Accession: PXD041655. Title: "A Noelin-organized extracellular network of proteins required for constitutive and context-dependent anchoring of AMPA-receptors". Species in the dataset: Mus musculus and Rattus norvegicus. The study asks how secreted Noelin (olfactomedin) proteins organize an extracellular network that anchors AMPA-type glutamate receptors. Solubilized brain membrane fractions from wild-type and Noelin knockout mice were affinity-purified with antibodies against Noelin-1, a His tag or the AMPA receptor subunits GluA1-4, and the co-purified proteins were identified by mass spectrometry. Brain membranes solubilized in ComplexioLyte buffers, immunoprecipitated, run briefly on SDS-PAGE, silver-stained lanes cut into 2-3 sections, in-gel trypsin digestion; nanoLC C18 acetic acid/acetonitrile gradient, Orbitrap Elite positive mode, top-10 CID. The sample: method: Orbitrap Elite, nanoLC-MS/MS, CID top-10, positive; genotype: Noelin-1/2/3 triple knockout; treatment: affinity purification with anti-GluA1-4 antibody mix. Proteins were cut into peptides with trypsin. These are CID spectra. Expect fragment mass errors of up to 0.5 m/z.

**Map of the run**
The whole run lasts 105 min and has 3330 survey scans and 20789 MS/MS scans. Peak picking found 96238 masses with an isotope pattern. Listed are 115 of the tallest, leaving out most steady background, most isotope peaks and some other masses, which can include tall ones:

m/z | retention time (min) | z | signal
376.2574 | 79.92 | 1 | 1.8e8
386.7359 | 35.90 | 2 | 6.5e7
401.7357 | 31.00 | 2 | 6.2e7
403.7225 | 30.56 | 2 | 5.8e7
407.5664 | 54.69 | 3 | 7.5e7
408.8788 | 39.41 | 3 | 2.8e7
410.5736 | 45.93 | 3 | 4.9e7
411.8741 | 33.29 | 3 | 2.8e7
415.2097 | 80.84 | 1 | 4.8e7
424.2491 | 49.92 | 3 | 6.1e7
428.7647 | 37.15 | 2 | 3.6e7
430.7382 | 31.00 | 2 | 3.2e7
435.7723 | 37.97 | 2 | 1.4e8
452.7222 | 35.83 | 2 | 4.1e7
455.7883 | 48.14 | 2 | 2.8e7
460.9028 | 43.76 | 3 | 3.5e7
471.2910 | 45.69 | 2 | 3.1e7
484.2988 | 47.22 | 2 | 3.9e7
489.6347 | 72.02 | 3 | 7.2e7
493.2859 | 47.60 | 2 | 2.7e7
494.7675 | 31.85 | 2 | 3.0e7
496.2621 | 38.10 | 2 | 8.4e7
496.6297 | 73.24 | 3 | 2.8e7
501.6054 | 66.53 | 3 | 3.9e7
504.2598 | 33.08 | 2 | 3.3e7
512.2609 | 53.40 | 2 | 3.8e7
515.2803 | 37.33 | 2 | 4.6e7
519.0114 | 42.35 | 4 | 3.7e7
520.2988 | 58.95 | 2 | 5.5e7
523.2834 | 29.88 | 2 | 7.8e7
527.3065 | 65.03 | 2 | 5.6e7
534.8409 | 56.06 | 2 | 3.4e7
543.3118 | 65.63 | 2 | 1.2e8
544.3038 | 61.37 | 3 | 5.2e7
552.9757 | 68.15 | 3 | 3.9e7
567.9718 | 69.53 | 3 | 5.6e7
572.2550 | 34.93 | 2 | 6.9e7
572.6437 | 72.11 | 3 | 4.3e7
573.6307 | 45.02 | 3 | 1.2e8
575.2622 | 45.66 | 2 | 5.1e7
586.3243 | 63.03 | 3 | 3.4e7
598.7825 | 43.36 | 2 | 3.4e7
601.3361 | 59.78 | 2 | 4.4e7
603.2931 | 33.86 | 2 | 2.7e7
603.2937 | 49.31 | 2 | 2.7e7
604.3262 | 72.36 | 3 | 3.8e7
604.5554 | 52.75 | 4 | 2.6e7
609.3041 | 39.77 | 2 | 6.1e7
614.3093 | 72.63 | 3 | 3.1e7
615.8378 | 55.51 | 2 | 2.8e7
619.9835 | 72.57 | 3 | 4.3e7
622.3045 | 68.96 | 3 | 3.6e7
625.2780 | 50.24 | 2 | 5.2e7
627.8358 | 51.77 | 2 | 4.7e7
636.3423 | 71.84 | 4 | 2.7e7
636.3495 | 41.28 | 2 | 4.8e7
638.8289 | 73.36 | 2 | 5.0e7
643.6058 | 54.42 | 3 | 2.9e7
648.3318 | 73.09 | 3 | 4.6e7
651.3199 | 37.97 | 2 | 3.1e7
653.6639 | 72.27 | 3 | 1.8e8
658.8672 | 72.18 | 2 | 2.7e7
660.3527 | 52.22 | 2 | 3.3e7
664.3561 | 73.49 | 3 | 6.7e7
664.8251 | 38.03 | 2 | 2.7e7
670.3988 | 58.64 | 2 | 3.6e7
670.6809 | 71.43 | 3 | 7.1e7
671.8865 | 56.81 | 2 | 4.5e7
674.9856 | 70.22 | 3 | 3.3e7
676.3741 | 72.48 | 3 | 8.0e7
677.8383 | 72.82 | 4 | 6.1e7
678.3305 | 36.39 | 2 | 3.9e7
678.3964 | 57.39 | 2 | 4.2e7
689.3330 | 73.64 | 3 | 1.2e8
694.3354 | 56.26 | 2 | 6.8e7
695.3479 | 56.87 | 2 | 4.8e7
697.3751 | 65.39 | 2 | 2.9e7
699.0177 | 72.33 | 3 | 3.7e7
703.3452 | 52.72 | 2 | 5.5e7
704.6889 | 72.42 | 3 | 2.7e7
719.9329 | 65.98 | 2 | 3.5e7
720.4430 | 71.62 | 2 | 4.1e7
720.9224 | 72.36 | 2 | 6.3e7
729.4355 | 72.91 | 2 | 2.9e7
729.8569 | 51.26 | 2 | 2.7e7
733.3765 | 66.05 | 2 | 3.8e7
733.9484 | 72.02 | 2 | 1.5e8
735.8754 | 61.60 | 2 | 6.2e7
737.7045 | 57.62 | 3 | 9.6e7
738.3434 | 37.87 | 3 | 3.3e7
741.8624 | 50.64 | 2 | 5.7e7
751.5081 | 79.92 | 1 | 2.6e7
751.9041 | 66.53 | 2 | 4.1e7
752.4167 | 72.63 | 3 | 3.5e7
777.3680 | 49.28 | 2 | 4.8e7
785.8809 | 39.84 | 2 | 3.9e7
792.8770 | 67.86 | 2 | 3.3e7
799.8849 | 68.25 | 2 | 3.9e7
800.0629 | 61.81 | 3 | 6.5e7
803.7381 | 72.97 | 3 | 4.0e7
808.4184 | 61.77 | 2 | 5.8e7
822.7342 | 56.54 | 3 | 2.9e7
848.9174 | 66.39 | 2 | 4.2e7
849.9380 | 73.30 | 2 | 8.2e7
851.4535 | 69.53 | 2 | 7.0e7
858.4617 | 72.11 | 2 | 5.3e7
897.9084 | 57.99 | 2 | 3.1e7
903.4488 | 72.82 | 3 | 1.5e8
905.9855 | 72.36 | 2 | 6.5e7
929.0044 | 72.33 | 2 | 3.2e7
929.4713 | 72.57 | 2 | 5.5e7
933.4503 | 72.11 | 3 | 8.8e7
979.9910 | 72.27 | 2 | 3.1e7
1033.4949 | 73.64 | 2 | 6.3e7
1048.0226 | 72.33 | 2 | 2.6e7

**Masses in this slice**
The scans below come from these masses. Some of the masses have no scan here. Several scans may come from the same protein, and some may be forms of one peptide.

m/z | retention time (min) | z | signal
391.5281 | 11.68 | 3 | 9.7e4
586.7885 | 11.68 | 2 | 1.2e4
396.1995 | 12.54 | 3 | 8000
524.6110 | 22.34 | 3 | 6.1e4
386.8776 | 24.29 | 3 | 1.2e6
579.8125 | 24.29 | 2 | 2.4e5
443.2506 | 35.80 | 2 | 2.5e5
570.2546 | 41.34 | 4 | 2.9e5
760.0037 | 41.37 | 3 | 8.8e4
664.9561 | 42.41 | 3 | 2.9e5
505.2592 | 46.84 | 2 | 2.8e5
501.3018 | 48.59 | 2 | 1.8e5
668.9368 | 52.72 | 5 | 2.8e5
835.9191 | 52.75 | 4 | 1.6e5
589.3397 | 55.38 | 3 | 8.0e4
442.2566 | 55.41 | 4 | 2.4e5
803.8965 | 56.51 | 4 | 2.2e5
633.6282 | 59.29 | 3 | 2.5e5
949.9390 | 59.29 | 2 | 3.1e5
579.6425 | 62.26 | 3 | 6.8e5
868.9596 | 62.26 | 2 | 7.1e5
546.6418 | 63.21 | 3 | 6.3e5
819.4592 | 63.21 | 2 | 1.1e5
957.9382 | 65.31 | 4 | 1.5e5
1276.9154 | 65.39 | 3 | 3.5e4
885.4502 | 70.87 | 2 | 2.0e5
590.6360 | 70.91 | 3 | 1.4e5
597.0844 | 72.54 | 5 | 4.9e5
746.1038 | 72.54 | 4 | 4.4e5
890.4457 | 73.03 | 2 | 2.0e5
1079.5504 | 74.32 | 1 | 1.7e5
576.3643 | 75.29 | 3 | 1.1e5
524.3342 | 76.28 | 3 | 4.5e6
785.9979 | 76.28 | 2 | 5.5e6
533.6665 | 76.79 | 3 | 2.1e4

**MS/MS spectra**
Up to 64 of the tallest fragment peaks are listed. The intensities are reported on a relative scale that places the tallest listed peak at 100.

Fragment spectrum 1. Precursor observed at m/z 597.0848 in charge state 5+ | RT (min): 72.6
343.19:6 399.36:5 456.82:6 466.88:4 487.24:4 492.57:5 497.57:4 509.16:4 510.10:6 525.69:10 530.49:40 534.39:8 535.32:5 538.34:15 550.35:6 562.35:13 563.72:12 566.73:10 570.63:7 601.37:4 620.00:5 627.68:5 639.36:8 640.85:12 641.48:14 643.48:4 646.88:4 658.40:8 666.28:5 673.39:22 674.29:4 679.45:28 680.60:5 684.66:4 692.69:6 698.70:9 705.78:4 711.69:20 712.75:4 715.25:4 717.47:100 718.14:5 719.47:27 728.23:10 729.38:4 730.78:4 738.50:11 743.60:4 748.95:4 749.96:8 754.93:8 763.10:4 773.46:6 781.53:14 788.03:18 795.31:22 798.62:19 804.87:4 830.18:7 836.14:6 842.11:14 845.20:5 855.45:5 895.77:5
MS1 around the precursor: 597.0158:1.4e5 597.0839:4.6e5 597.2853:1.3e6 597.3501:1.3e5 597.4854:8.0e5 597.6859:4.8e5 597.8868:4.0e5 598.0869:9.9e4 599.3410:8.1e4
Proposed peptides:
1) FVVLEMINDMTNVEDEHLQHQFHR (90%)
Protein: Adenylate cyclase type 8 (Adcy8, P97490)
Peak assignments:
m/z 525.69: y12³⁺
m/z 563.72: y13³⁺
m/z 679.45: y16³⁺
m/z 717.47: y17³⁺
m/z 719.47: b6
m/z 738.50: y11²⁺
m/z 788.03: y12²⁺
m/z 842.11: y20³⁺ or b21³⁺

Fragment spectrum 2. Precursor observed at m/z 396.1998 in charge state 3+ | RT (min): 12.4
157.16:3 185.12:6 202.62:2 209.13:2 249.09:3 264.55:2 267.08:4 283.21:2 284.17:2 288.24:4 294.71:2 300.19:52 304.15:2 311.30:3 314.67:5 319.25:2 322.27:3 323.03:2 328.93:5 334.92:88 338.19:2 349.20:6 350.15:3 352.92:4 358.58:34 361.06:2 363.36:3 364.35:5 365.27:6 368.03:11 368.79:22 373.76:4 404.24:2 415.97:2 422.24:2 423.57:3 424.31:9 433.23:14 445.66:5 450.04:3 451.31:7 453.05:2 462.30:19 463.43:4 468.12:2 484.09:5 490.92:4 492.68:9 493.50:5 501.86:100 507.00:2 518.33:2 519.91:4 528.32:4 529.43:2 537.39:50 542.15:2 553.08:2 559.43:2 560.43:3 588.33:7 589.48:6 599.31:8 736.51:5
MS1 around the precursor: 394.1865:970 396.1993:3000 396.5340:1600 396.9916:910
Proposed peptides:
1) LAHEHHC(pam)LR (90%)
Protein: Adenylate cyclase type 8 (Adcy8, P97490)
Peak assignments:
m/z 185.12: b2
m/z 288.24: y2
m/z 300.19: y4²⁺
m/z 322.27: b3
m/z 334.92: y7³⁺
m/z 358.58: y8³⁺
m/z 368.79: y5²⁺
m/z 424.31: y6-H2O²⁺
m/z 433.23: y6²⁺ or b4-H2O
m/z 451.31: b4
m/z 462.30: y3
m/z 463.43: y3+i
m/z 492.68: y7-H2O²⁺
m/z 501.86: y7²⁺
m/z 537.39: y8²⁺
m/z 588.33: b5
m/z 599.31: y4

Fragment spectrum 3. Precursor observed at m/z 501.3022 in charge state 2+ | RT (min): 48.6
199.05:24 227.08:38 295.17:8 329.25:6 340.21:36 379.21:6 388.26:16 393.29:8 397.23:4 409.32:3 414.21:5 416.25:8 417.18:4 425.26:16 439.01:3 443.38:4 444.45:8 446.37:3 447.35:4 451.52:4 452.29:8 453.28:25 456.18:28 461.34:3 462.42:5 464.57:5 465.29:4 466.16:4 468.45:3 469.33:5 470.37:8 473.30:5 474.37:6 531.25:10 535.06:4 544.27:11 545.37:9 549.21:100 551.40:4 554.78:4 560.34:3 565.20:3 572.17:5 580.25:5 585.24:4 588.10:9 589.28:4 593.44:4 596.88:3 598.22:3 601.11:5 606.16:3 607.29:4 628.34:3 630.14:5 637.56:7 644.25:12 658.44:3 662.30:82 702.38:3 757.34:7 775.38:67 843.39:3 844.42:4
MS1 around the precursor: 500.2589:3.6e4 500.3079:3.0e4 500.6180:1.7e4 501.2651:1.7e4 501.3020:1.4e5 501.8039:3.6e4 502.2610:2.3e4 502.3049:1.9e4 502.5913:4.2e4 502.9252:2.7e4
Proposed peptides:
1) LLIIGTTS(fo)R (50%)
2) LLIIGTT(fo)SR (30%)
3) LLIIGT(fo)TSR (5%)
4) other (15%)
Too few site-determining ions to place the modification firmly.
Protein: Vesicle-fusing ATPase (Nsf, P46460)
Peak assignments for the first candidate:
m/z 199.05: a2
m/z 227.08: b2
m/z 340.21: b3
m/z 388.26: y7²⁺
m/z 425.26: a4
m/z 453.28: b4
m/z 531.25: y5-H2O
m/z 549.21: y5
m/z 593.44: b6-H2O
m/z 644.25: y6-H2O
m/z 662.30: y6
m/z 757.34: y7-H2O
m/z 775.38: y7

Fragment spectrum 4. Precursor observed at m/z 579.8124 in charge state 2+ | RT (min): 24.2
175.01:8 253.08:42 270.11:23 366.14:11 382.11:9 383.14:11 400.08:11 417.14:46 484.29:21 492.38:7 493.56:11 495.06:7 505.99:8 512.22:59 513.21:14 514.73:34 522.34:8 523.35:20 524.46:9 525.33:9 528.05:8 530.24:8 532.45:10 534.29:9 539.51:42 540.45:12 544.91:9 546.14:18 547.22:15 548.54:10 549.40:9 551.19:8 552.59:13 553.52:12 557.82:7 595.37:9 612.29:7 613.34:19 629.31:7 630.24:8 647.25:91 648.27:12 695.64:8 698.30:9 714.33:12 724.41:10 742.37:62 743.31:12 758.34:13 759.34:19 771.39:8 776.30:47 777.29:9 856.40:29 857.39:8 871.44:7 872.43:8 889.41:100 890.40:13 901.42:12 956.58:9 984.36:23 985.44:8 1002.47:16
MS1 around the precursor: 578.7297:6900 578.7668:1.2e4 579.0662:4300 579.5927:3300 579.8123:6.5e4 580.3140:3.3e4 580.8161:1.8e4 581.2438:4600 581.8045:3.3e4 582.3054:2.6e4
Proposed peptides:
1) LRLETENQR (99%)
Protein: Adenylate cyclase type 8 (Adcy8, P97490)
Peak assignments:
m/z 175.01: y1
m/z 253.08: b2-NH3
m/z 270.11: b2
m/z 366.14: b3-NH3
m/z 383.14: b3
m/z 417.14: y3
m/z 512.22: b4
m/z 513.21: b4+i
m/z 523.35: y8²⁺
m/z 528.05: y4-H2O
m/z 546.14: y4
m/z 595.37: b5-H2O
m/z 613.34: b5
m/z 629.31: y5-H2O
m/z 630.24: y5-NH3
m/z 647.25: y5
m/z 648.27: y5+i
m/z 714.33: a6
m/z 724.41: b6-H2O
m/z 742.37: b6
m/z 743.31: b6+i
m/z 758.34: y6-H2O
m/z 776.30: y6
m/z 777.29: y6+i
m/z 856.40: b7
m/z 857.39: b7+i
m/z 871.44: y7-H2O
m/z 889.41: y7
m/z 890.40: y7+i
m/z 984.36: b8
m/z 985.44: b8+i

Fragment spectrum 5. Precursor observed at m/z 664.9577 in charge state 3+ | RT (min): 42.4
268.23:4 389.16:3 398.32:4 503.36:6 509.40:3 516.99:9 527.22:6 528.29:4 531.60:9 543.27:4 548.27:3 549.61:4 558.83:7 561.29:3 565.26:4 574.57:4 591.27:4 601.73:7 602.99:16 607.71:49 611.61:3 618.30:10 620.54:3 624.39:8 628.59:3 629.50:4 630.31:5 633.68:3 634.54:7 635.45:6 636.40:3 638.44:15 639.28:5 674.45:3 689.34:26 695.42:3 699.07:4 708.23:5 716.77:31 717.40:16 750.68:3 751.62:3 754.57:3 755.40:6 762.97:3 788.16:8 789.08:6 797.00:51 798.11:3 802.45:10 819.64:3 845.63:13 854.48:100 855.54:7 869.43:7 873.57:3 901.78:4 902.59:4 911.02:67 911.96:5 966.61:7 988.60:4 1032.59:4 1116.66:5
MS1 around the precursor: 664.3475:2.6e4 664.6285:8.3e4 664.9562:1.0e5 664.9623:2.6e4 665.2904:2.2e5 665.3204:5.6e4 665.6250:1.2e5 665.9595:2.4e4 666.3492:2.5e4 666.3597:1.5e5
Proposed peptides:
1) ATLDC(cam)LN(deam)GDYNVEEGHGK (95%)
Protein: Adenylate cyclase type 8 (Adcy8, P97490)
Peak assignments:
m/z 268.23: b3-H2O
m/z 398.32: y4
m/z 516.99: y9²⁺
m/z 527.22: y5
m/z 531.60: y14³⁺
m/z 543.27: b5-H2O
m/z 561.29: b5
m/z 602.99: y11²⁺
m/z 607.71: y16³⁺
m/z 638.44: y6-H2O
m/z 716.77: y13²⁺
m/z 755.40: y7
m/z 797.00: y14²⁺
m/z 845.63: y15-H2O²⁺ or y15-NH3²⁺
m/z 854.48: y15²⁺
m/z 869.43: y8
m/z 911.02: y16²⁺
m/z 1032.59: y9

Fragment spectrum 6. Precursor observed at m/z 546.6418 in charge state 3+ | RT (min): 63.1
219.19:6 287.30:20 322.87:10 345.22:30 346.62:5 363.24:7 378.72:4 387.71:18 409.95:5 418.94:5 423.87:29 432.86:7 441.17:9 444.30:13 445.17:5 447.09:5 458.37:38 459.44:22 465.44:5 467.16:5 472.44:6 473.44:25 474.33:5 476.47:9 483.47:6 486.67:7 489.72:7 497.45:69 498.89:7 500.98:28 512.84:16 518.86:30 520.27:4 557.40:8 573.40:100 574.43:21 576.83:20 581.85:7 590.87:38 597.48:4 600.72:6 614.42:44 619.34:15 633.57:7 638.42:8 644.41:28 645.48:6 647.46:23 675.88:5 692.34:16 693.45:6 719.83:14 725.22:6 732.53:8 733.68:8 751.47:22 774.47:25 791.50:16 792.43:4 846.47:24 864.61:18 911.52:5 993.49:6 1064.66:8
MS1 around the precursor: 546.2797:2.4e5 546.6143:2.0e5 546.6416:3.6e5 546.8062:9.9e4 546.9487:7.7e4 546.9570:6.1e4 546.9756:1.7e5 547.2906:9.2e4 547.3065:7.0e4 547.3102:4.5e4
Proposed peptides:
1) IGIHSGSVLC(cam)GVLGLR (99%)
Protein: Adenylate cyclase type 8 (Adcy8, P97490)
Peak assignments:
m/z 345.22: y3
m/z 387.71: y7²⁺
m/z 423.87: b9-H2O²⁺
m/z 432.86: b9²⁺
m/z 444.30: y8²⁺
m/z 458.37: y4
m/z 512.84: b10²⁺
m/z 557.40: y5
m/z 581.85: b12-H2O²⁺
m/z 590.87: b12²⁺
m/z 597.48: y6-NH3
m/z 614.42: y6
m/z 638.42: b13-H2O²⁺
m/z 647.46: b13²⁺
m/z 675.88: b14²⁺
m/z 732.53: b15²⁺
m/z 751.47: b8
m/z 774.47: y7
m/z 864.61: b9

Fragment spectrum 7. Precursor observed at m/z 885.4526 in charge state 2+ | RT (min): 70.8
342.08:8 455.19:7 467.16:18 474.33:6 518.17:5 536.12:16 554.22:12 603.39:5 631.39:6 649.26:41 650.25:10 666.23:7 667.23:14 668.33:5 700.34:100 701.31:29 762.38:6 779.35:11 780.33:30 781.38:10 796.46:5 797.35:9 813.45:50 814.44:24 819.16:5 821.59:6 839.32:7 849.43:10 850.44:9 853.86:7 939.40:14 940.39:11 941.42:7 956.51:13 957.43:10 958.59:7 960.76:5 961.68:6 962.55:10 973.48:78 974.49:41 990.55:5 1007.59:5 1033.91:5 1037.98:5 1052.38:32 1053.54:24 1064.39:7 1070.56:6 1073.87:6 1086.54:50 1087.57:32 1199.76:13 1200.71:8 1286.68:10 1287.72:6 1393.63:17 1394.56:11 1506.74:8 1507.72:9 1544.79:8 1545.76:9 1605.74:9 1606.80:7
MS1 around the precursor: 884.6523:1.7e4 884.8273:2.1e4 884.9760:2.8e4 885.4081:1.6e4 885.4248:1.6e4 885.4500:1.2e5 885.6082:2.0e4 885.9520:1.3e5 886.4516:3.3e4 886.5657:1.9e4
Proposed peptides:
1) QPEESLLC(cam)LPEDIVK (99%)
Protein: Adenylate cyclase type 8 (Adcy8, P97490)
Peak assignments:
m/z 467.16: b4-NH3
m/z 474.33: y4
m/z 554.22: b5-NH3
m/z 603.39: y5
m/z 666.23: b6-H2O
m/z 667.23: b6-NH3
m/z 668.33: b6-NH3+i
m/z 700.34: y6
m/z 701.31: y6+i
m/z 779.35: b7-H2O
m/z 780.33: b7-NH3
m/z 781.38: b7-NH3+i
m/z 796.46: y7-NH3
m/z 797.35: b7
m/z 813.45: y7
m/z 814.44: y7+i
m/z 821.59: y14²⁺
m/z 939.40: b8-H2O
m/z 956.51: y8-NH3
m/z 957.43: b8
m/z 958.59: b8+i
m/z 973.48: y8
m/z 974.49: y8+i
m/z 1070.56: b9
m/z 1086.54: y9
m/z 1087.57: y9+i
m/z 1199.76: y10
m/z 1200.71: y10+i
m/z 1286.68: y11
m/z 1287.72: y11+i
m/z 1393.63: b12-H2O
m/z 1506.74: b13-H2O
m/z 1507.72: b13-NH3
m/z 1544.79: y13
m/z 1545.76: y13+i
m/z 1605.74: b14-H2O

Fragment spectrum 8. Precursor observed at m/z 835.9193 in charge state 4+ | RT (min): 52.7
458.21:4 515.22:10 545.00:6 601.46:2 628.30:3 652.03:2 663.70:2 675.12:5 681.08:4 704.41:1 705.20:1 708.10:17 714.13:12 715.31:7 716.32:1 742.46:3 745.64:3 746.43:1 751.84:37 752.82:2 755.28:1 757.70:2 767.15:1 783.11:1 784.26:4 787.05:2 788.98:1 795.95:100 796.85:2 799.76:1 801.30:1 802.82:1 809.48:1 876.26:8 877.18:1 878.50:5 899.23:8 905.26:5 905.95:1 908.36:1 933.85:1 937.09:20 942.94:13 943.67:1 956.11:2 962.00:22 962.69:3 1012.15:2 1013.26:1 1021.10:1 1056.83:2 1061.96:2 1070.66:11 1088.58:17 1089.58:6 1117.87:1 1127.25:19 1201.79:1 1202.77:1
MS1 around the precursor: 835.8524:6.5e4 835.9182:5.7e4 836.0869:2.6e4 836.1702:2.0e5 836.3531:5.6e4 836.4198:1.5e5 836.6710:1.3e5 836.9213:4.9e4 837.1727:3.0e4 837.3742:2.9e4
Proposed peptides:
1) KASNPAGSGPNHHAPQLSSDSVLPLYSLGPGER (99%)
Protein: Adenylate cyclase type 8 (Adcy8, P97490)
Peak assignments:
m/z 458.21: y4
m/z 515.22: y5
m/z 545.00: y10²⁺
m/z 601.46: y11²⁺
m/z 628.30: y6
m/z 663.70: b14²⁺
m/z 714.13: b22³⁺
m/z 751.84: b23³⁺ or y14²⁺
m/z 878.50: y8
m/z 937.09: b28-H2O³⁺ or b28-NH3³⁺
m/z 962.00: b29³⁺
m/z 1070.66: b22²⁺
m/z 1088.58: y10
m/z 1089.58: y10+i
m/z 1127.25: b23²⁺

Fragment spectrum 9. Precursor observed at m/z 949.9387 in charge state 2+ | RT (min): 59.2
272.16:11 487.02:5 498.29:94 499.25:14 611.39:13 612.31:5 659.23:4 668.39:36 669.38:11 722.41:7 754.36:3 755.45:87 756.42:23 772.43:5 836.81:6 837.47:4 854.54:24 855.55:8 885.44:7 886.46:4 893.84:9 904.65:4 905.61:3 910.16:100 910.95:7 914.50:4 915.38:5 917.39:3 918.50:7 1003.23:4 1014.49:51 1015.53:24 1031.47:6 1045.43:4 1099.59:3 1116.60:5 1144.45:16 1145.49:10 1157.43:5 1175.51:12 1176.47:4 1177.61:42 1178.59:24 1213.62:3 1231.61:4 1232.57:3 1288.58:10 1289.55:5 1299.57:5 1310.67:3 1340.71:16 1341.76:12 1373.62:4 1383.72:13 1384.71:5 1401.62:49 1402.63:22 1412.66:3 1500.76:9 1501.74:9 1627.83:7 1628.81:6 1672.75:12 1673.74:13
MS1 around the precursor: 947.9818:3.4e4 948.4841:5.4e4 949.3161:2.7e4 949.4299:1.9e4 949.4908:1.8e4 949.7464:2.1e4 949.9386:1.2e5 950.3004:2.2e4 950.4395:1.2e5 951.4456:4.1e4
Proposed peptides:
1) ILGDC(cam)YYC(cam)VSGLPEPR (99%)
Protein: Adenylate cyclase type 8 (Adcy8, P97490)
Peak assignments:
m/z 272.16: y2
m/z 498.29: y4
m/z 499.25: y4+i
m/z 611.39: y5
m/z 612.31: y5+i
m/z 668.39: y6
m/z 669.38: y6+i
m/z 722.41: b6
m/z 755.45: y7
m/z 756.42: y7+i
m/z 836.81: y14²⁺
m/z 837.47: y8-NH3
m/z 854.54: y8
m/z 855.55: y8+i
m/z 885.44: b7
m/z 886.46: b7+i
m/z 893.84: y15²⁺
m/z 1014.49: y9
m/z 1015.53: y9+i
m/z 1045.43: b8
m/z 1116.60: a9
m/z 1144.45: b9
m/z 1145.49: b9+i
m/z 1177.61: y10
m/z 1178.59: y10+i
m/z 1213.62: b10-H2O
m/z 1231.61: b10
m/z 1232.57: b10+i
m/z 1288.58: b11
m/z 1289.55: b11+i
m/z 1340.71: y11
m/z 1341.76: y11+i
m/z 1373.62: a12
m/z 1383.72: b12-H2O
m/z 1384.71: b12-H2O+i
m/z 1401.62: b12
m/z 1402.63: b12+i
m/z 1500.76: y12
m/z 1501.74: y12+i
m/z 1627.83: b14
m/z 1628.81: b14+i
m/z 1672.75: y14
m/z 1673.74: y14+i

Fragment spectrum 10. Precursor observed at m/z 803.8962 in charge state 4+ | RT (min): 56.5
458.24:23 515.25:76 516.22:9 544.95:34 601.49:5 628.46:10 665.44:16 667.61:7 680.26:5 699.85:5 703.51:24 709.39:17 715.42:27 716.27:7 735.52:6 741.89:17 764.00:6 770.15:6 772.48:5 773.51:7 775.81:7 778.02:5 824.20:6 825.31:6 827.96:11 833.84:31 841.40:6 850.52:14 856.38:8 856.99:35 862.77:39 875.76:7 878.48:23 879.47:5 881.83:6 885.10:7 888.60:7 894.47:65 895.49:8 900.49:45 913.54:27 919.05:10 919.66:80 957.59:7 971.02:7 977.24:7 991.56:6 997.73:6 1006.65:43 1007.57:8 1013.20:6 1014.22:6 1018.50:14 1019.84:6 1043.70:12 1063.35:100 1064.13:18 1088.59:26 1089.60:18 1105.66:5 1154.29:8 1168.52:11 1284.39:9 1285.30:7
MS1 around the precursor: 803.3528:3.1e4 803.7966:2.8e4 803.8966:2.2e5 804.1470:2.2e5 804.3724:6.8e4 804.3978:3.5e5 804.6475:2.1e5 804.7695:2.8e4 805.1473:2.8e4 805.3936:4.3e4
Compared with scan 8, this peptide measures about 128.09 Da lighter. Shared peaks include that scan's y4, y5, y6, y8, y10, y10²⁺ and y11²⁺. Shifted by that mass, divided by the ion's charge: that scan's b22²⁺ to 1006.65 (b21²⁺ here), b23²⁺ to 1063.35 (b22²⁺ here).
Proposed peptides:
1) ASNPAGSGPNHHAPQLSSDSVLPLYSLGPGER (99%)
Protein: Adenylate cyclase type 8 (Adcy8, P97490)
Peak assignments:
m/z 458.24: y4
m/z 515.25: y5
m/z 516.22: y5+i
m/z 544.95: y10²⁺
m/z 601.49: y11²⁺
m/z 628.46: y6
m/z 709.39: b22³⁺
m/z 715.42: y7
m/z 716.27: y7+i
m/z 833.84: b25³⁺
m/z 856.38: b18²⁺
m/z 862.77: b26³⁺
m/z 878.48: y8
m/z 879.47: y8+i
m/z 900.49: b27³⁺
m/z 913.54: b19²⁺
m/z 991.56: y9
m/z 1006.65: b21²⁺
m/z 1043.70: y20²⁺
m/z 1063.35: b22²⁺
m/z 1088.59: y10
m/z 1089.60: y10+i
m/z 1168.52: b24²⁺

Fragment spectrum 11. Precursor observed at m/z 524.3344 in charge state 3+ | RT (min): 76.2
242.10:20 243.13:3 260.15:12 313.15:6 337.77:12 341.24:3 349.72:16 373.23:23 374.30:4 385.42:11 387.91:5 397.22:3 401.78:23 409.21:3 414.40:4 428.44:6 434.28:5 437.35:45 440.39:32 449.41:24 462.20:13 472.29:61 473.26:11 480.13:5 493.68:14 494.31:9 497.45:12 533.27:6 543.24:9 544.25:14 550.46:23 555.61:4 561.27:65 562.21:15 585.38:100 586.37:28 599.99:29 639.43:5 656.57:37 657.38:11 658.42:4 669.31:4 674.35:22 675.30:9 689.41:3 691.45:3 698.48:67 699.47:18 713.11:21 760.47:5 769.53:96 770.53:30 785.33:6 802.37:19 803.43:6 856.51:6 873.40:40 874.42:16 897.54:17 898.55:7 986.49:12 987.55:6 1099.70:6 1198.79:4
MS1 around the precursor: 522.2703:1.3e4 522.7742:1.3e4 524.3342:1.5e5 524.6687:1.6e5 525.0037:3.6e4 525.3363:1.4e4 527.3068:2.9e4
Proposed peptides:
1) FSNLVLQALLVLLK (99%)
Protein: Vesicle-fusing ATPase (Nsf, P46460)
Peak assignments:
m/z 242.10: y2-H2O
m/z 260.15: y2
m/z 337.77: b6²⁺
m/z 349.72: y6²⁺
m/z 373.23: y3
m/z 374.30: y3+i
m/z 385.42: y7²⁺
m/z 401.78: b7²⁺
m/z 434.28: a4
m/z 437.35: b8²⁺
m/z 449.41: y8²⁺
m/z 462.20: b4
m/z 472.29: y4
m/z 473.26: y4+i
m/z 493.68: b9²⁺
m/z 533.27: a5
m/z 543.24: b5-H2O
m/z 544.25: b5-NH3
m/z 550.46: b10²⁺
m/z 555.61: y10²⁺
m/z 561.27: b5
m/z 562.21: b5+i
m/z 585.38: y5
m/z 586.37: y5+i
m/z 599.99: b11²⁺
m/z 656.57: b12²⁺
m/z 674.35: b6
m/z 675.30: b6+i
m/z 698.48: y6
m/z 699.47: y6+i
m/z 713.11: b13²⁺
m/z 769.53: y7
m/z 770.53: y7+i
m/z 785.33: b7-NH3
m/z 802.37: b7
m/z 803.43: b7+i
m/z 873.40: b8
m/z 874.42: b8+i
m/z 897.54: y8
m/z 898.55: y8+i
m/z 986.49: b9
m/z 987.55: b9+i
m/z 1099.70: b10
m/z 1198.79: b11

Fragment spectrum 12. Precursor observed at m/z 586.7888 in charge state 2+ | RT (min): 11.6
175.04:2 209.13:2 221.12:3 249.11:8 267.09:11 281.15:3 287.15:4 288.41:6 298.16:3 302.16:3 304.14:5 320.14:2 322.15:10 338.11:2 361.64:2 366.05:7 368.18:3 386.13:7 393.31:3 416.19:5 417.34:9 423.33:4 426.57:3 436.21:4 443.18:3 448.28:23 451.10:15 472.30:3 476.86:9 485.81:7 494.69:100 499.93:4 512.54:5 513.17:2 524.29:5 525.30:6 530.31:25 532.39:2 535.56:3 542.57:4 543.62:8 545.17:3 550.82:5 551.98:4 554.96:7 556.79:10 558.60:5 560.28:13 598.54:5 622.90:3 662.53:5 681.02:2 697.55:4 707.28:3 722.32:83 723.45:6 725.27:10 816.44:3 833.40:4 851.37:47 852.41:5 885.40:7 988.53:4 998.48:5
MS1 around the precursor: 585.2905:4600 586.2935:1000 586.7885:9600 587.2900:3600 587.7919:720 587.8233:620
Against scan 2, the neutral mass is about 14.01 Da lighter. Recurring here: that scan's b3 and b4. Shifted by that mass, divided by the ion's charge: scan 2's y3 to 448.28, y7²⁺ to 494.69, y8²⁺ to 530.31.
Proposed peptides:
1) LAHEHHC(cam)LR (99%)
Protein: Adenylate cyclase type 8 (Adcy8, P97490)
Peak assignments:
m/z 175.04: y1
m/z 304.14: b3-H2O
m/z 322.15: b3
m/z 417.34: y6-H2O²⁺
m/z 448.28: y3
m/z 451.10: b4
m/z 494.69: y7²⁺
m/z 530.31: y8²⁺
m/z 560.28: a5
m/z 707.28: b6-H2O
m/z 722.32: y5
m/z 723.45: y5+i
m/z 725.27: b6
m/z 833.40: y6-H2O
m/z 851.37: y6
m/z 852.41: y6+i
m/z 885.40: b7
m/z 988.53: y7
m/z 998.48: b8

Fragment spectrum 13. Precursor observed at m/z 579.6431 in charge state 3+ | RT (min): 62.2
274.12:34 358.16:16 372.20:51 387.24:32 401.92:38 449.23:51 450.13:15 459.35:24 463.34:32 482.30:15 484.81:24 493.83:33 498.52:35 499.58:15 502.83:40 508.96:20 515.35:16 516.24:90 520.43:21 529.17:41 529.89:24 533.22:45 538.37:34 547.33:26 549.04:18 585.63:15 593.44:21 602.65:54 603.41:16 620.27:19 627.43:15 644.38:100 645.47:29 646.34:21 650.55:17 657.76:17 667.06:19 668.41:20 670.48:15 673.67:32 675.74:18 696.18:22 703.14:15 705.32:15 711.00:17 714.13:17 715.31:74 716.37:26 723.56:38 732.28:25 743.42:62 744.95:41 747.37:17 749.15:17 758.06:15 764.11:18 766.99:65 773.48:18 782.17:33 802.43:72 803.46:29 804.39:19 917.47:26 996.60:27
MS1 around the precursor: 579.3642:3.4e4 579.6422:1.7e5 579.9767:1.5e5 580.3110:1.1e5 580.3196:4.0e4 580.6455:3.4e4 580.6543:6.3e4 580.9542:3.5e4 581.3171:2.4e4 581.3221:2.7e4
Proposed peptides:
1) GFTNLSTTLSAQELVR (99%)
Protein: Adenylate cyclase type 8 (Adcy8, P97490)
Peak assignments:
m/z 274.12: y2
m/z 358.16: y6²⁺
m/z 387.24: y3
m/z 459.35: b9-H2O²⁺
m/z 502.83: b10-H2O²⁺
m/z 508.96: y9²⁺
m/z 516.24: y4
m/z 533.22: b5
m/z 538.37: b11-H2O²⁺
m/z 547.33: b11²⁺
m/z 620.27: b6
m/z 644.38: y5
m/z 645.47: y5+i
m/z 675.74: b13²⁺
m/z 715.31: y6
m/z 723.56: b14-H2O²⁺
m/z 732.28: b14²⁺
m/z 766.99: y14²⁺
m/z 782.17: b15²⁺
m/z 802.43: y7
m/z 803.46: y7+i
m/z 917.47: b9-H2O

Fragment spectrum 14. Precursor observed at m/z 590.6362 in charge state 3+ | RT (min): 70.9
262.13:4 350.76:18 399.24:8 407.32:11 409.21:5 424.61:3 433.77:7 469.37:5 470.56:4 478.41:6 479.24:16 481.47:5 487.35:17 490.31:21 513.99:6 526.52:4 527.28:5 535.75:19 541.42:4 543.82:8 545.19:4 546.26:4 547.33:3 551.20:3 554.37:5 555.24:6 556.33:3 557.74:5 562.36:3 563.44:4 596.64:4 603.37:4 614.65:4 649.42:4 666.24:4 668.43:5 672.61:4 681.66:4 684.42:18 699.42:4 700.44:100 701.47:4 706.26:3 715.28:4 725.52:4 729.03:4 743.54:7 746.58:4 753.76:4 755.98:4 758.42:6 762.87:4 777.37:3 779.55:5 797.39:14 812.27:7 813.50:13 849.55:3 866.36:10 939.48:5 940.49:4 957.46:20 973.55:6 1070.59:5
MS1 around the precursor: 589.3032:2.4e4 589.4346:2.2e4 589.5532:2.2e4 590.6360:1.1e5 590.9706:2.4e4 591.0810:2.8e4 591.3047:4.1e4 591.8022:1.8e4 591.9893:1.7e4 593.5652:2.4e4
The same neutral mass as scan 7, at another charge and at about the same time. Recurring here: that scan's b7, b8, b9, y5, y6, y7 and y8.
Proposed peptides:
1) QPEESLLC(cam)LPEDIVK (90%)
Protein: Adenylate cyclase type 8 (Adcy8, P97490)
Peak assignments:
m/z 350.76: y6²⁺
m/z 399.24: b7²⁺
m/z 407.32: y7²⁺
m/z 479.24: b8²⁺
m/z 487.35: y8²⁺
m/z 535.75: b9²⁺
m/z 543.82: y9²⁺
m/z 603.37: y5
m/z 684.42: b6
m/z 700.44: y6
m/z 701.47: y6+i
m/z 762.87: b13²⁺
m/z 797.39: b7
m/z 813.50: y7
m/z 939.48: b8-H2O
m/z 957.46: b8
m/z 973.55: y8
m/z 1070.59: b9

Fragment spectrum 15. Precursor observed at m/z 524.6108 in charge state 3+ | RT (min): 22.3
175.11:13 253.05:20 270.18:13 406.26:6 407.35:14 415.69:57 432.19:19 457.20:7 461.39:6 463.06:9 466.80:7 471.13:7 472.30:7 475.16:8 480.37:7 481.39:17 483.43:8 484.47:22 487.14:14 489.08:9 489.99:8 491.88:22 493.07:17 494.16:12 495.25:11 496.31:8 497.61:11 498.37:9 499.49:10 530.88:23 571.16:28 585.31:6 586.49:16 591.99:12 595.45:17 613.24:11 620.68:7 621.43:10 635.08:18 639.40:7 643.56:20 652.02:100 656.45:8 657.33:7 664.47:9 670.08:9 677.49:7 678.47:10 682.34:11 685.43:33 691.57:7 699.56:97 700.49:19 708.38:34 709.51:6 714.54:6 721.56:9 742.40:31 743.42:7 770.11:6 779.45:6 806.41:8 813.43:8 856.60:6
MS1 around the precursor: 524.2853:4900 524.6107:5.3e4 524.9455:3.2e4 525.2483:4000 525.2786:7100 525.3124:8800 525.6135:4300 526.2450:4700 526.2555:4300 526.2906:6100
Relative to scan 4, the neutral mass is about 413.20 Da heavier. Recurring here: that scan's b2, b5, b6, b7 and y1.
Proposed peptides:
1) LRLETENQRQER (99%)
Protein: Adenylate cyclase type 8 (Adcy8, P97490)
Peak assignments:
m/z 175.11: y1
m/z 270.18: b2
m/z 415.69: y6²⁺
m/z 432.19: y3
m/z 480.37: y7²⁺
m/z 487.14: y11³⁺
m/z 530.88: y8²⁺
m/z 571.16: b9²⁺ or y4-NH3
m/z 595.45: y9²⁺ or b5-H2O
m/z 613.24: b5
m/z 635.08: b10²⁺
m/z 652.02: y10²⁺
m/z 699.56: b11²⁺
m/z 742.40: b6
m/z 743.42: b6+i
m/z 813.43: y6-NH3
m/z 856.60: b7

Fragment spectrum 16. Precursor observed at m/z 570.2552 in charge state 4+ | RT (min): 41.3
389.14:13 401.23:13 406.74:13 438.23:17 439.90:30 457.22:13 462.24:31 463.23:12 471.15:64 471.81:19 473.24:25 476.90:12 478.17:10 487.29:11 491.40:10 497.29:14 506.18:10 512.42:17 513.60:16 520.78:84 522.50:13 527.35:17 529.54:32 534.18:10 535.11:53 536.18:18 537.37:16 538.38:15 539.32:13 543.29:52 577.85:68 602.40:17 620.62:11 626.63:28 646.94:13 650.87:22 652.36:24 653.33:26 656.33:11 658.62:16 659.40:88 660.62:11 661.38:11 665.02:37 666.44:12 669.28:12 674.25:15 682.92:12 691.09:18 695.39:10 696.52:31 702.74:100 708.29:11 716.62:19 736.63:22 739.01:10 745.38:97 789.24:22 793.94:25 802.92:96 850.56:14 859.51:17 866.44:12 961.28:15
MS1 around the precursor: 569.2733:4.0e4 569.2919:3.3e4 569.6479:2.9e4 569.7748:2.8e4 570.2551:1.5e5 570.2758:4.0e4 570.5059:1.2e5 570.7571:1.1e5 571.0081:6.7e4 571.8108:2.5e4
Relative to scan 5, this peptide measures about 285.14 Da heavier. Shifted by that mass, divided by the ion's charge: scan 5's y9²⁺ to 659.40 (y11²⁺ here), y11²⁺ to 745.38 (y13²⁺ here), y13²⁺ to 859.51 (y15²⁺ here), y16³⁺ to 702.74 (y18³⁺ here).
Proposed peptides:
1) ATLDC(cam)LN(deam)GDYNVEEGHGKER (99%)
Protein: Adenylate cyclase type 8 (Adcy8, P97490)
Peak assignments:
m/z 401.23: b4
m/z 439.90: y11³⁺
m/z 520.78: y9²⁺
m/z 577.85: y10²⁺
m/z 656.33: b6-H2O
m/z 659.40: y11²⁺
m/z 665.02: y17³⁺
m/z 669.28: b12²⁺
m/z 674.25: b6
m/z 702.74: y18³⁺
m/z 745.38: y13²⁺
m/z 789.24: b7 or b14-H2O²⁺
m/z 802.92: y14²⁺
m/z 859.51: y15²⁺
m/z 961.28: b9

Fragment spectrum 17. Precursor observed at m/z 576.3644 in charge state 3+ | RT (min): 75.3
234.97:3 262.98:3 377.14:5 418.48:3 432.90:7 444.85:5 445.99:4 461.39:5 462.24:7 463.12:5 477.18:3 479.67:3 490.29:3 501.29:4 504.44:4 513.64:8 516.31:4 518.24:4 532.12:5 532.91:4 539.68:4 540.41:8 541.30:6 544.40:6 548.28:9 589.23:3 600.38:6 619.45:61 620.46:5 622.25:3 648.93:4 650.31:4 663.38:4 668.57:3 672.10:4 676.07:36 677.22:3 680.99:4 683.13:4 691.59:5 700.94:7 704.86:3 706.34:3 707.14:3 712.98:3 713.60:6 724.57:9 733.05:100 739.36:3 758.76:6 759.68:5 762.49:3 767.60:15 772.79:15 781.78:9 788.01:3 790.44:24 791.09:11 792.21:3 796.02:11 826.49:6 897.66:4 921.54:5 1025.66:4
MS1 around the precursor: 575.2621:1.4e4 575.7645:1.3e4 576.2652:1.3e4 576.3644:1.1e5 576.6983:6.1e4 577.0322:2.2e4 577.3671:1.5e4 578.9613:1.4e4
Proposed peptides:
1) FS(fo)NLVLQALLVLLKK (80%)
2) (fo)-FSNLVLQALLVLLKK (5%)
Too few site-determining ions to place the modification firmly.
Protein: Vesicle-fusing ATPase (Nsf, P46460)
Peak assignments for the first candidate:
m/z 262.98: b2
m/z 377.14: b3
m/z 490.29: b4
m/z 501.29: y4
m/z 513.64: y9²⁺
m/z 589.23: b5
m/z 600.38: y5
m/z 619.45: y11²⁺
m/z 676.07: y12²⁺
m/z 713.60: y6
m/z 733.05: y13²⁺
m/z 790.44: y14²⁺
m/z 826.49: y7
m/z 897.66: y8
m/z 1025.66: y9

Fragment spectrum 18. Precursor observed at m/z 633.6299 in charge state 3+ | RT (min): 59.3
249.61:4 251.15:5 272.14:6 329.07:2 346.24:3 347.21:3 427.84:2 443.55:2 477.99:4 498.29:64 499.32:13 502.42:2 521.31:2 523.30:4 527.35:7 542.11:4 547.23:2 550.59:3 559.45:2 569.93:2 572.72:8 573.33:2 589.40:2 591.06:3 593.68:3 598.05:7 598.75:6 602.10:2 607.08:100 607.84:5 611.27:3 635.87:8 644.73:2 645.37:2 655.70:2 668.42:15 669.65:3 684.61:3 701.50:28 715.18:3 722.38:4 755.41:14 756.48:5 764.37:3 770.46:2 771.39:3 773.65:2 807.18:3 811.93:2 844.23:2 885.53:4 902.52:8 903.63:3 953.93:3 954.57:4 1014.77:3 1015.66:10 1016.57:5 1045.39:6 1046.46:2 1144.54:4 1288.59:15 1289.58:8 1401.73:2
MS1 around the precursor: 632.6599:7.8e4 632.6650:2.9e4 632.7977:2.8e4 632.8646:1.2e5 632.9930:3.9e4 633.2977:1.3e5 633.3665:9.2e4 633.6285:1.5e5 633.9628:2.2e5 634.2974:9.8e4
Same neutral mass as scan 9, at another charge and at about the same time. The peaks in common include that scan's b8, b9, b11, b12, y2, y4, y6 and y7.
Proposed peptides:
1) ILGDC(cam)YYC(cam)VSGLPEPR (99%)
Protein: Adenylate cyclase type 8 (Adcy8, P97490)
Peak assignments:
m/z 272.14: y2
m/z 427.84: y8²⁺
m/z 498.29: y4
m/z 499.32: y4+i
m/z 523.30: b8²⁺
m/z 589.40: y10²⁺
m/z 607.08: b10-H2O²⁺
m/z 668.42: y6
m/z 701.50: b12²⁺
m/z 722.38: b6
m/z 755.41: y7
m/z 756.48: y7+i
m/z 885.53: b7
m/z 1045.39: b8
m/z 1046.46: b8+i
m/z 1144.54: b9
m/z 1288.59: b11
m/z 1289.58: b11+i
m/z 1401.73: b12

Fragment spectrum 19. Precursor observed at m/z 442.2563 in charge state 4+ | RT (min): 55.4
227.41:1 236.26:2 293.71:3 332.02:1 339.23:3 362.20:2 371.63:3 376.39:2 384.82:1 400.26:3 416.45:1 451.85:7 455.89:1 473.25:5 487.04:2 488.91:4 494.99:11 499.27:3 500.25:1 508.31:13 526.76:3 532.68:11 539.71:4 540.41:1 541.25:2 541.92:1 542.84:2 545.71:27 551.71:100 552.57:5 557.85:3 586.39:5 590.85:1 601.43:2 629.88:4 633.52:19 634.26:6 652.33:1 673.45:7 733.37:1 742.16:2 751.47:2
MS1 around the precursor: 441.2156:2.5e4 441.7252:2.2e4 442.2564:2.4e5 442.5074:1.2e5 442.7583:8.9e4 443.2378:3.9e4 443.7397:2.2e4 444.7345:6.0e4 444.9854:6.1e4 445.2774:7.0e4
Against scan 6, the neutral mass is about 128.09 Da heavier. The peaks in common include scan 6's b8. Moved by the same mass, divided by the ion's charge: that scan's y3 to 473.25 (y4 here), y4 to 586.39 (y5 here), y7²⁺ to 451.85 (y8²⁺ here).
Proposed peptides:
1) IGIHSGSVLC(cam)GVLGLRK (99%)
Protein: Adenylate cyclase type 8 (Adcy8, P97490)
Peak assignments:
m/z 293.71: y5²⁺
m/z 451.85: y8²⁺
m/z 473.25: y4
m/z 494.99: y14³⁺
m/z 508.31: b5 or y9²⁺
m/z 532.68: y15³⁺ or b11-H2O²⁺
m/z 545.71: y16-H2O³⁺
m/z 551.71: y16³⁺
m/z 557.85: y10²⁺
m/z 586.39: y5
m/z 629.88: y12²⁺
m/z 634.26: b7-H2O
m/z 673.45: y13²⁺
m/z 751.47: b8

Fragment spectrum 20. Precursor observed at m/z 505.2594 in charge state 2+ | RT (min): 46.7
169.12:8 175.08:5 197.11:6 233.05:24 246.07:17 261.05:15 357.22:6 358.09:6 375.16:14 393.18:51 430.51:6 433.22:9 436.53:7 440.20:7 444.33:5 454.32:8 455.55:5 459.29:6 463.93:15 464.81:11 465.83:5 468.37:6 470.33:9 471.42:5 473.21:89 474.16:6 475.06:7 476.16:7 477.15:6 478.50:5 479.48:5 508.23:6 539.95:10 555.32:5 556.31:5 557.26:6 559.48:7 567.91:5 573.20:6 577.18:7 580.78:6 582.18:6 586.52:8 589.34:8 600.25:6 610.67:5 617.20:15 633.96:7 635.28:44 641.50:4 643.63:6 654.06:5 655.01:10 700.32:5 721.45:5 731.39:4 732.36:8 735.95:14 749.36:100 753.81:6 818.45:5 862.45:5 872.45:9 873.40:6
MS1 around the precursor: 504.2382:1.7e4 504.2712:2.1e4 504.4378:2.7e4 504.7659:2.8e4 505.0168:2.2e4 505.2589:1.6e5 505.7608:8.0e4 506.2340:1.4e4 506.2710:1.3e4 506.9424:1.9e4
Proposed peptides:
1) M(ox)LNELFAR (99%)
Protein: Adenylate cyclase type 8 (Adcy8, P97490)
Peak assignments:
m/z 175.08: y1
m/z 233.05: a2
m/z 246.07: y2
m/z 261.05: b2
m/z 375.16: b3 or y3-H2O
m/z 393.18: y3
m/z 600.25: b5-NH3
m/z 617.20: b5
m/z 635.28: y5
m/z 731.39: y6-H2O
m/z 732.36: y6-NH3
m/z 749.36: y6
m/z 862.45: y7

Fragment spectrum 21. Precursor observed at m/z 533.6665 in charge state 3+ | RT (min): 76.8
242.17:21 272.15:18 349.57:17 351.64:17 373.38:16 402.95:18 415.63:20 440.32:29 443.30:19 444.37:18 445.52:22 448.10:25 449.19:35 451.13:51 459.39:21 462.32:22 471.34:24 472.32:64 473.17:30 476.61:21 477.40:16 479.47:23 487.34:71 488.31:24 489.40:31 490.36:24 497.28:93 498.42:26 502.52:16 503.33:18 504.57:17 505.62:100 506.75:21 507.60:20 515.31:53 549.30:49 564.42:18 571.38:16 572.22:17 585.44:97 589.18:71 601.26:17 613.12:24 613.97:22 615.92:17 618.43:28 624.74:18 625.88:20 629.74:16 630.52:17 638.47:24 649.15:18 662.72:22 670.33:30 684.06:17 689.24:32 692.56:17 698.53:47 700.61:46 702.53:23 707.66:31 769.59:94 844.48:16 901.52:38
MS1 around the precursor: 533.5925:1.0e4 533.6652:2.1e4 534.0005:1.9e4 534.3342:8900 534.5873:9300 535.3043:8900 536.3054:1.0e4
Relative to scan 11, this peptide measures about 28.00 Da heavier. The peaks in common include scan 11's y3, y4, y5, y6, y7 and y8²⁺. Shifted by that mass, divided by the ion's charge: that scan's b5 to 589.18, b8 to 901.52, b8²⁺ to 451.13, b10²⁺ to 564.42, b12²⁺ to 670.33.
Proposed peptides:
1) FS(fo)NLVLQALLVLLK (75%)
2) other (25%)
Protein: Vesicle-fusing ATPase (Nsf, P46460), if the peptide is right
Peak assignments:
m/z 242.17: y2-H2O
m/z 373.38: y3
m/z 449.19: y8²⁺
m/z 451.13: b8²⁺
m/z 472.32: y4
m/z 505.62: y9²⁺
m/z 564.42: b10²⁺
m/z 585.44: y5
m/z 589.18: b5
m/z 670.33: b12²⁺
m/z 698.53: y6
m/z 769.59: y7
m/z 901.52: b8

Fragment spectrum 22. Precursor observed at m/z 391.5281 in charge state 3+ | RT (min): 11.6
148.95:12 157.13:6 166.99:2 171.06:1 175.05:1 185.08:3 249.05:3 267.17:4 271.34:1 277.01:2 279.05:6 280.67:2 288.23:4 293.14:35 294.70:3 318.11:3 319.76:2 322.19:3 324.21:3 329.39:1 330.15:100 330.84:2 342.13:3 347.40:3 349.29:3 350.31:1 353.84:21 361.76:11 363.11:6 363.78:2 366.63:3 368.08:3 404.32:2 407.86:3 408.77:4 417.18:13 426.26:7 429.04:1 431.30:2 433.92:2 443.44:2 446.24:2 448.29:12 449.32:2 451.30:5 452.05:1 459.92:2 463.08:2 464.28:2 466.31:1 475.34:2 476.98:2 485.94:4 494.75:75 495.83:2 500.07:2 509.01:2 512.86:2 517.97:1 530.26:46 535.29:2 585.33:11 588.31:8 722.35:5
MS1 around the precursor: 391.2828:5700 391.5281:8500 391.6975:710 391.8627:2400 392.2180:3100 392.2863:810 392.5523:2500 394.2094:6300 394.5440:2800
The same neutral mass as scan 12, at another charge and at about the same time. Recurring here: scan 12's b3, b4, y3, y5, y7²⁺ and y8²⁺.
Proposed peptides:
1) LAHEHHC(cam)LR (99%)
Protein: Adenylate cyclase type 8 (Adcy8, P97490)
Peak assignments:
m/z 185.08: b2
m/z 288.23: y2
m/z 293.14: y4²⁺
m/z 294.70: b5²⁺
m/z 322.19: b3
m/z 330.15: y7³⁺
m/z 353.84: y8³⁺
m/z 361.76: y5²⁺
m/z 417.18: y6-H2O²⁺
m/z 426.26: y6²⁺
m/z 448.29: y3
m/z 449.32: y3+i
m/z 451.30: b4
m/z 494.75: y7²⁺
m/z 530.26: y8²⁺
m/z 585.33: y4
m/z 588.31: b5
m/z 722.35: y5

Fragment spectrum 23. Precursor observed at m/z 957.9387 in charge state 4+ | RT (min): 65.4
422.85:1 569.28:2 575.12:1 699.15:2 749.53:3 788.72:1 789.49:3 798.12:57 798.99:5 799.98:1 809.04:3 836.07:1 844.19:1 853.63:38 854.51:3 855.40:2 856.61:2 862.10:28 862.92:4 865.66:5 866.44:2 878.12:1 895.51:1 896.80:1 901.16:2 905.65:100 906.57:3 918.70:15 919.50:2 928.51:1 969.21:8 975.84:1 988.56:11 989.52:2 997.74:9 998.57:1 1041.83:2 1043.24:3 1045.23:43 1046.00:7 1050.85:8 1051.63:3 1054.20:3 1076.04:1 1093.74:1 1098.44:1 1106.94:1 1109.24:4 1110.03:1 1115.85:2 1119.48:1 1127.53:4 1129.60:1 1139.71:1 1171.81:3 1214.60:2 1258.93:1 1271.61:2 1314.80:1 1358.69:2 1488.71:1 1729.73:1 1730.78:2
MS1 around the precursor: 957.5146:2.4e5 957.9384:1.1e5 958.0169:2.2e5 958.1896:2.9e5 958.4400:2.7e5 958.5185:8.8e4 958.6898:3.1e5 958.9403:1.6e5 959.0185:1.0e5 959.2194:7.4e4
Proposed peptides:
1) (ac)-MELSDVHC(cam)LSGSEELYTIQPTPPAGDDGSGSRPQR (90%)
Protein: Adenylate cyclase type 8 (Adcy8, P97490)
Peak assignments:
m/z 749.53: y15²⁺
m/z 798.12: y16²⁺
m/z 809.04: b14²⁺
m/z 853.63: y24³⁺
m/z 862.10: y17²⁺
m/z 865.66: b15²⁺
m/z 918.70: y18²⁺
m/z 969.21: y19²⁺
m/z 988.56: b17-H2O²⁺
m/z 997.74: b17²⁺
m/z 1045.23: b18-H2O²⁺
m/z 1050.85: y20²⁺
m/z 1054.20: b18²⁺
m/z 1127.53: b9
m/z 1171.81: y22²⁺

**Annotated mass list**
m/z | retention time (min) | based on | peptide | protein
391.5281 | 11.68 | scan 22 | LAHEHHC(cam)LR | Adcy8
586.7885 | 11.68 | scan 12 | LAHEHHC(cam)LR | Adcy8
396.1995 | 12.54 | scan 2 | LAHEHHC(pam)LR | Adcy8
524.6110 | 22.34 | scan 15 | LRLETENQRQER | Adcy8
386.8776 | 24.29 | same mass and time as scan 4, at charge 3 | LRLETENQR | Adcy8
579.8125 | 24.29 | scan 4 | LRLETENQR | Adcy8
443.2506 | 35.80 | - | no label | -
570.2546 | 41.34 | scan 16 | ATLDC(cam)LN(deam)GDYNVEEGHGKER | Adcy8
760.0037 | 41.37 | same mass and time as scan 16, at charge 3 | ATLDC(cam)LN(deam)GDYNVEEGHGKER | Adcy8
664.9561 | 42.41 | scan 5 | ATLDC(cam)LN(deam)GDYNVEEGHGK | Adcy8
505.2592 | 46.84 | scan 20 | M(ox)LNELFAR | Adcy8
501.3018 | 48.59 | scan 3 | LLIIGTTS(fo)R (site uncertain) | Nsf
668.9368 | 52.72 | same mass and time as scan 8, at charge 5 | KASNPAGSGPNHHAPQLSSDSVLPLYSLGPGER | Adcy8
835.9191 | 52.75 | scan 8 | KASNPAGSGPNHHAPQLSSDSVLPLYSLGPGER | Adcy8
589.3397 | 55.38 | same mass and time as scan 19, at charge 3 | IGIHSGSVLC(cam)GVLGLRK | Adcy8
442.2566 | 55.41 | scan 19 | IGIHSGSVLC(cam)GVLGLRK | Adcy8
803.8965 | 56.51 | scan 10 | ASNPAGSGPNHHAPQLSSDSVLPLYSLGPGER | Adcy8
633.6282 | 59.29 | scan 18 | ILGDC(cam)YYC(cam)VSGLPEPR | Adcy8
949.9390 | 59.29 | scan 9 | ILGDC(cam)YYC(cam)VSGLPEPR | Adcy8
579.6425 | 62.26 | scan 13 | GFTNLSTTLSAQELVR | Adcy8
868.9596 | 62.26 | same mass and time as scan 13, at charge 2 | GFTNLSTTLSAQELVR | Adcy8
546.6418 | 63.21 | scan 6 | IGIHSGSVLC(cam)GVLGLR | Adcy8
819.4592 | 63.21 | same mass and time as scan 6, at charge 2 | IGIHSGSVLC(cam)GVLGLR | Adcy8
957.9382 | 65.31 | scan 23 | (ac)-MELSDVHC(cam)LSGSEELYTIQPTPPAGDDGSGSRPQR | Adcy8
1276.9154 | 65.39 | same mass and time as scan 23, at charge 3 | (ac)-MELSDVHC(cam)LSGSEELYTIQPTPPAGDDGSGSRPQR | Adcy8
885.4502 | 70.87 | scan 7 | QPEESLLC(cam)LPEDIVK | Adcy8
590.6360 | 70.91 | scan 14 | QPEESLLC(cam)LPEDIVK | Adcy8
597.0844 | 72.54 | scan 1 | FVVLEMINDMTNVEDEHLQHQFHR | Adcy8
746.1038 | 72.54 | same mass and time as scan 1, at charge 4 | FVVLEMINDMTNVEDEHLQHQFHR | Adcy8
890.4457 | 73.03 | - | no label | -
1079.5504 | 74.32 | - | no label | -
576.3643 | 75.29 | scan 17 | FS(fo)NLVLQALLVLLKK (site uncertain) | Nsf
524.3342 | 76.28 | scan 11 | FSNLVLQALLVLLK | Nsf
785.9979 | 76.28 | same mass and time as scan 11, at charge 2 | FSNLVLQALLVLLK | Nsf
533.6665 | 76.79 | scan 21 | FS(fo)NLVLQALLVLLK (uncertain) | Nsf, if the peptide is right

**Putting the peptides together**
- Scans 1, 2, 4, 5, 6, 7, 8, 9, 10, 12, 13, 14, 15, 16, 18, 19, 20, 22 and 23: 15 peptides of Adenylate cyclase type 8 (Adcy8, P97490). These scans cover residues 1-35, 65-97, 359-370, 379-402, 420-443, 447-455, 458-473, 506-522, 552-571 and 587-601 of its 1249 residues.
- Scans 3, 11 and 17: 3 peptides of Vesicle-fusing ATPase (Nsf, P46460). These scans cover residues 618-632 and 640-648 of its 744 residues. Scan 21 may belong here too.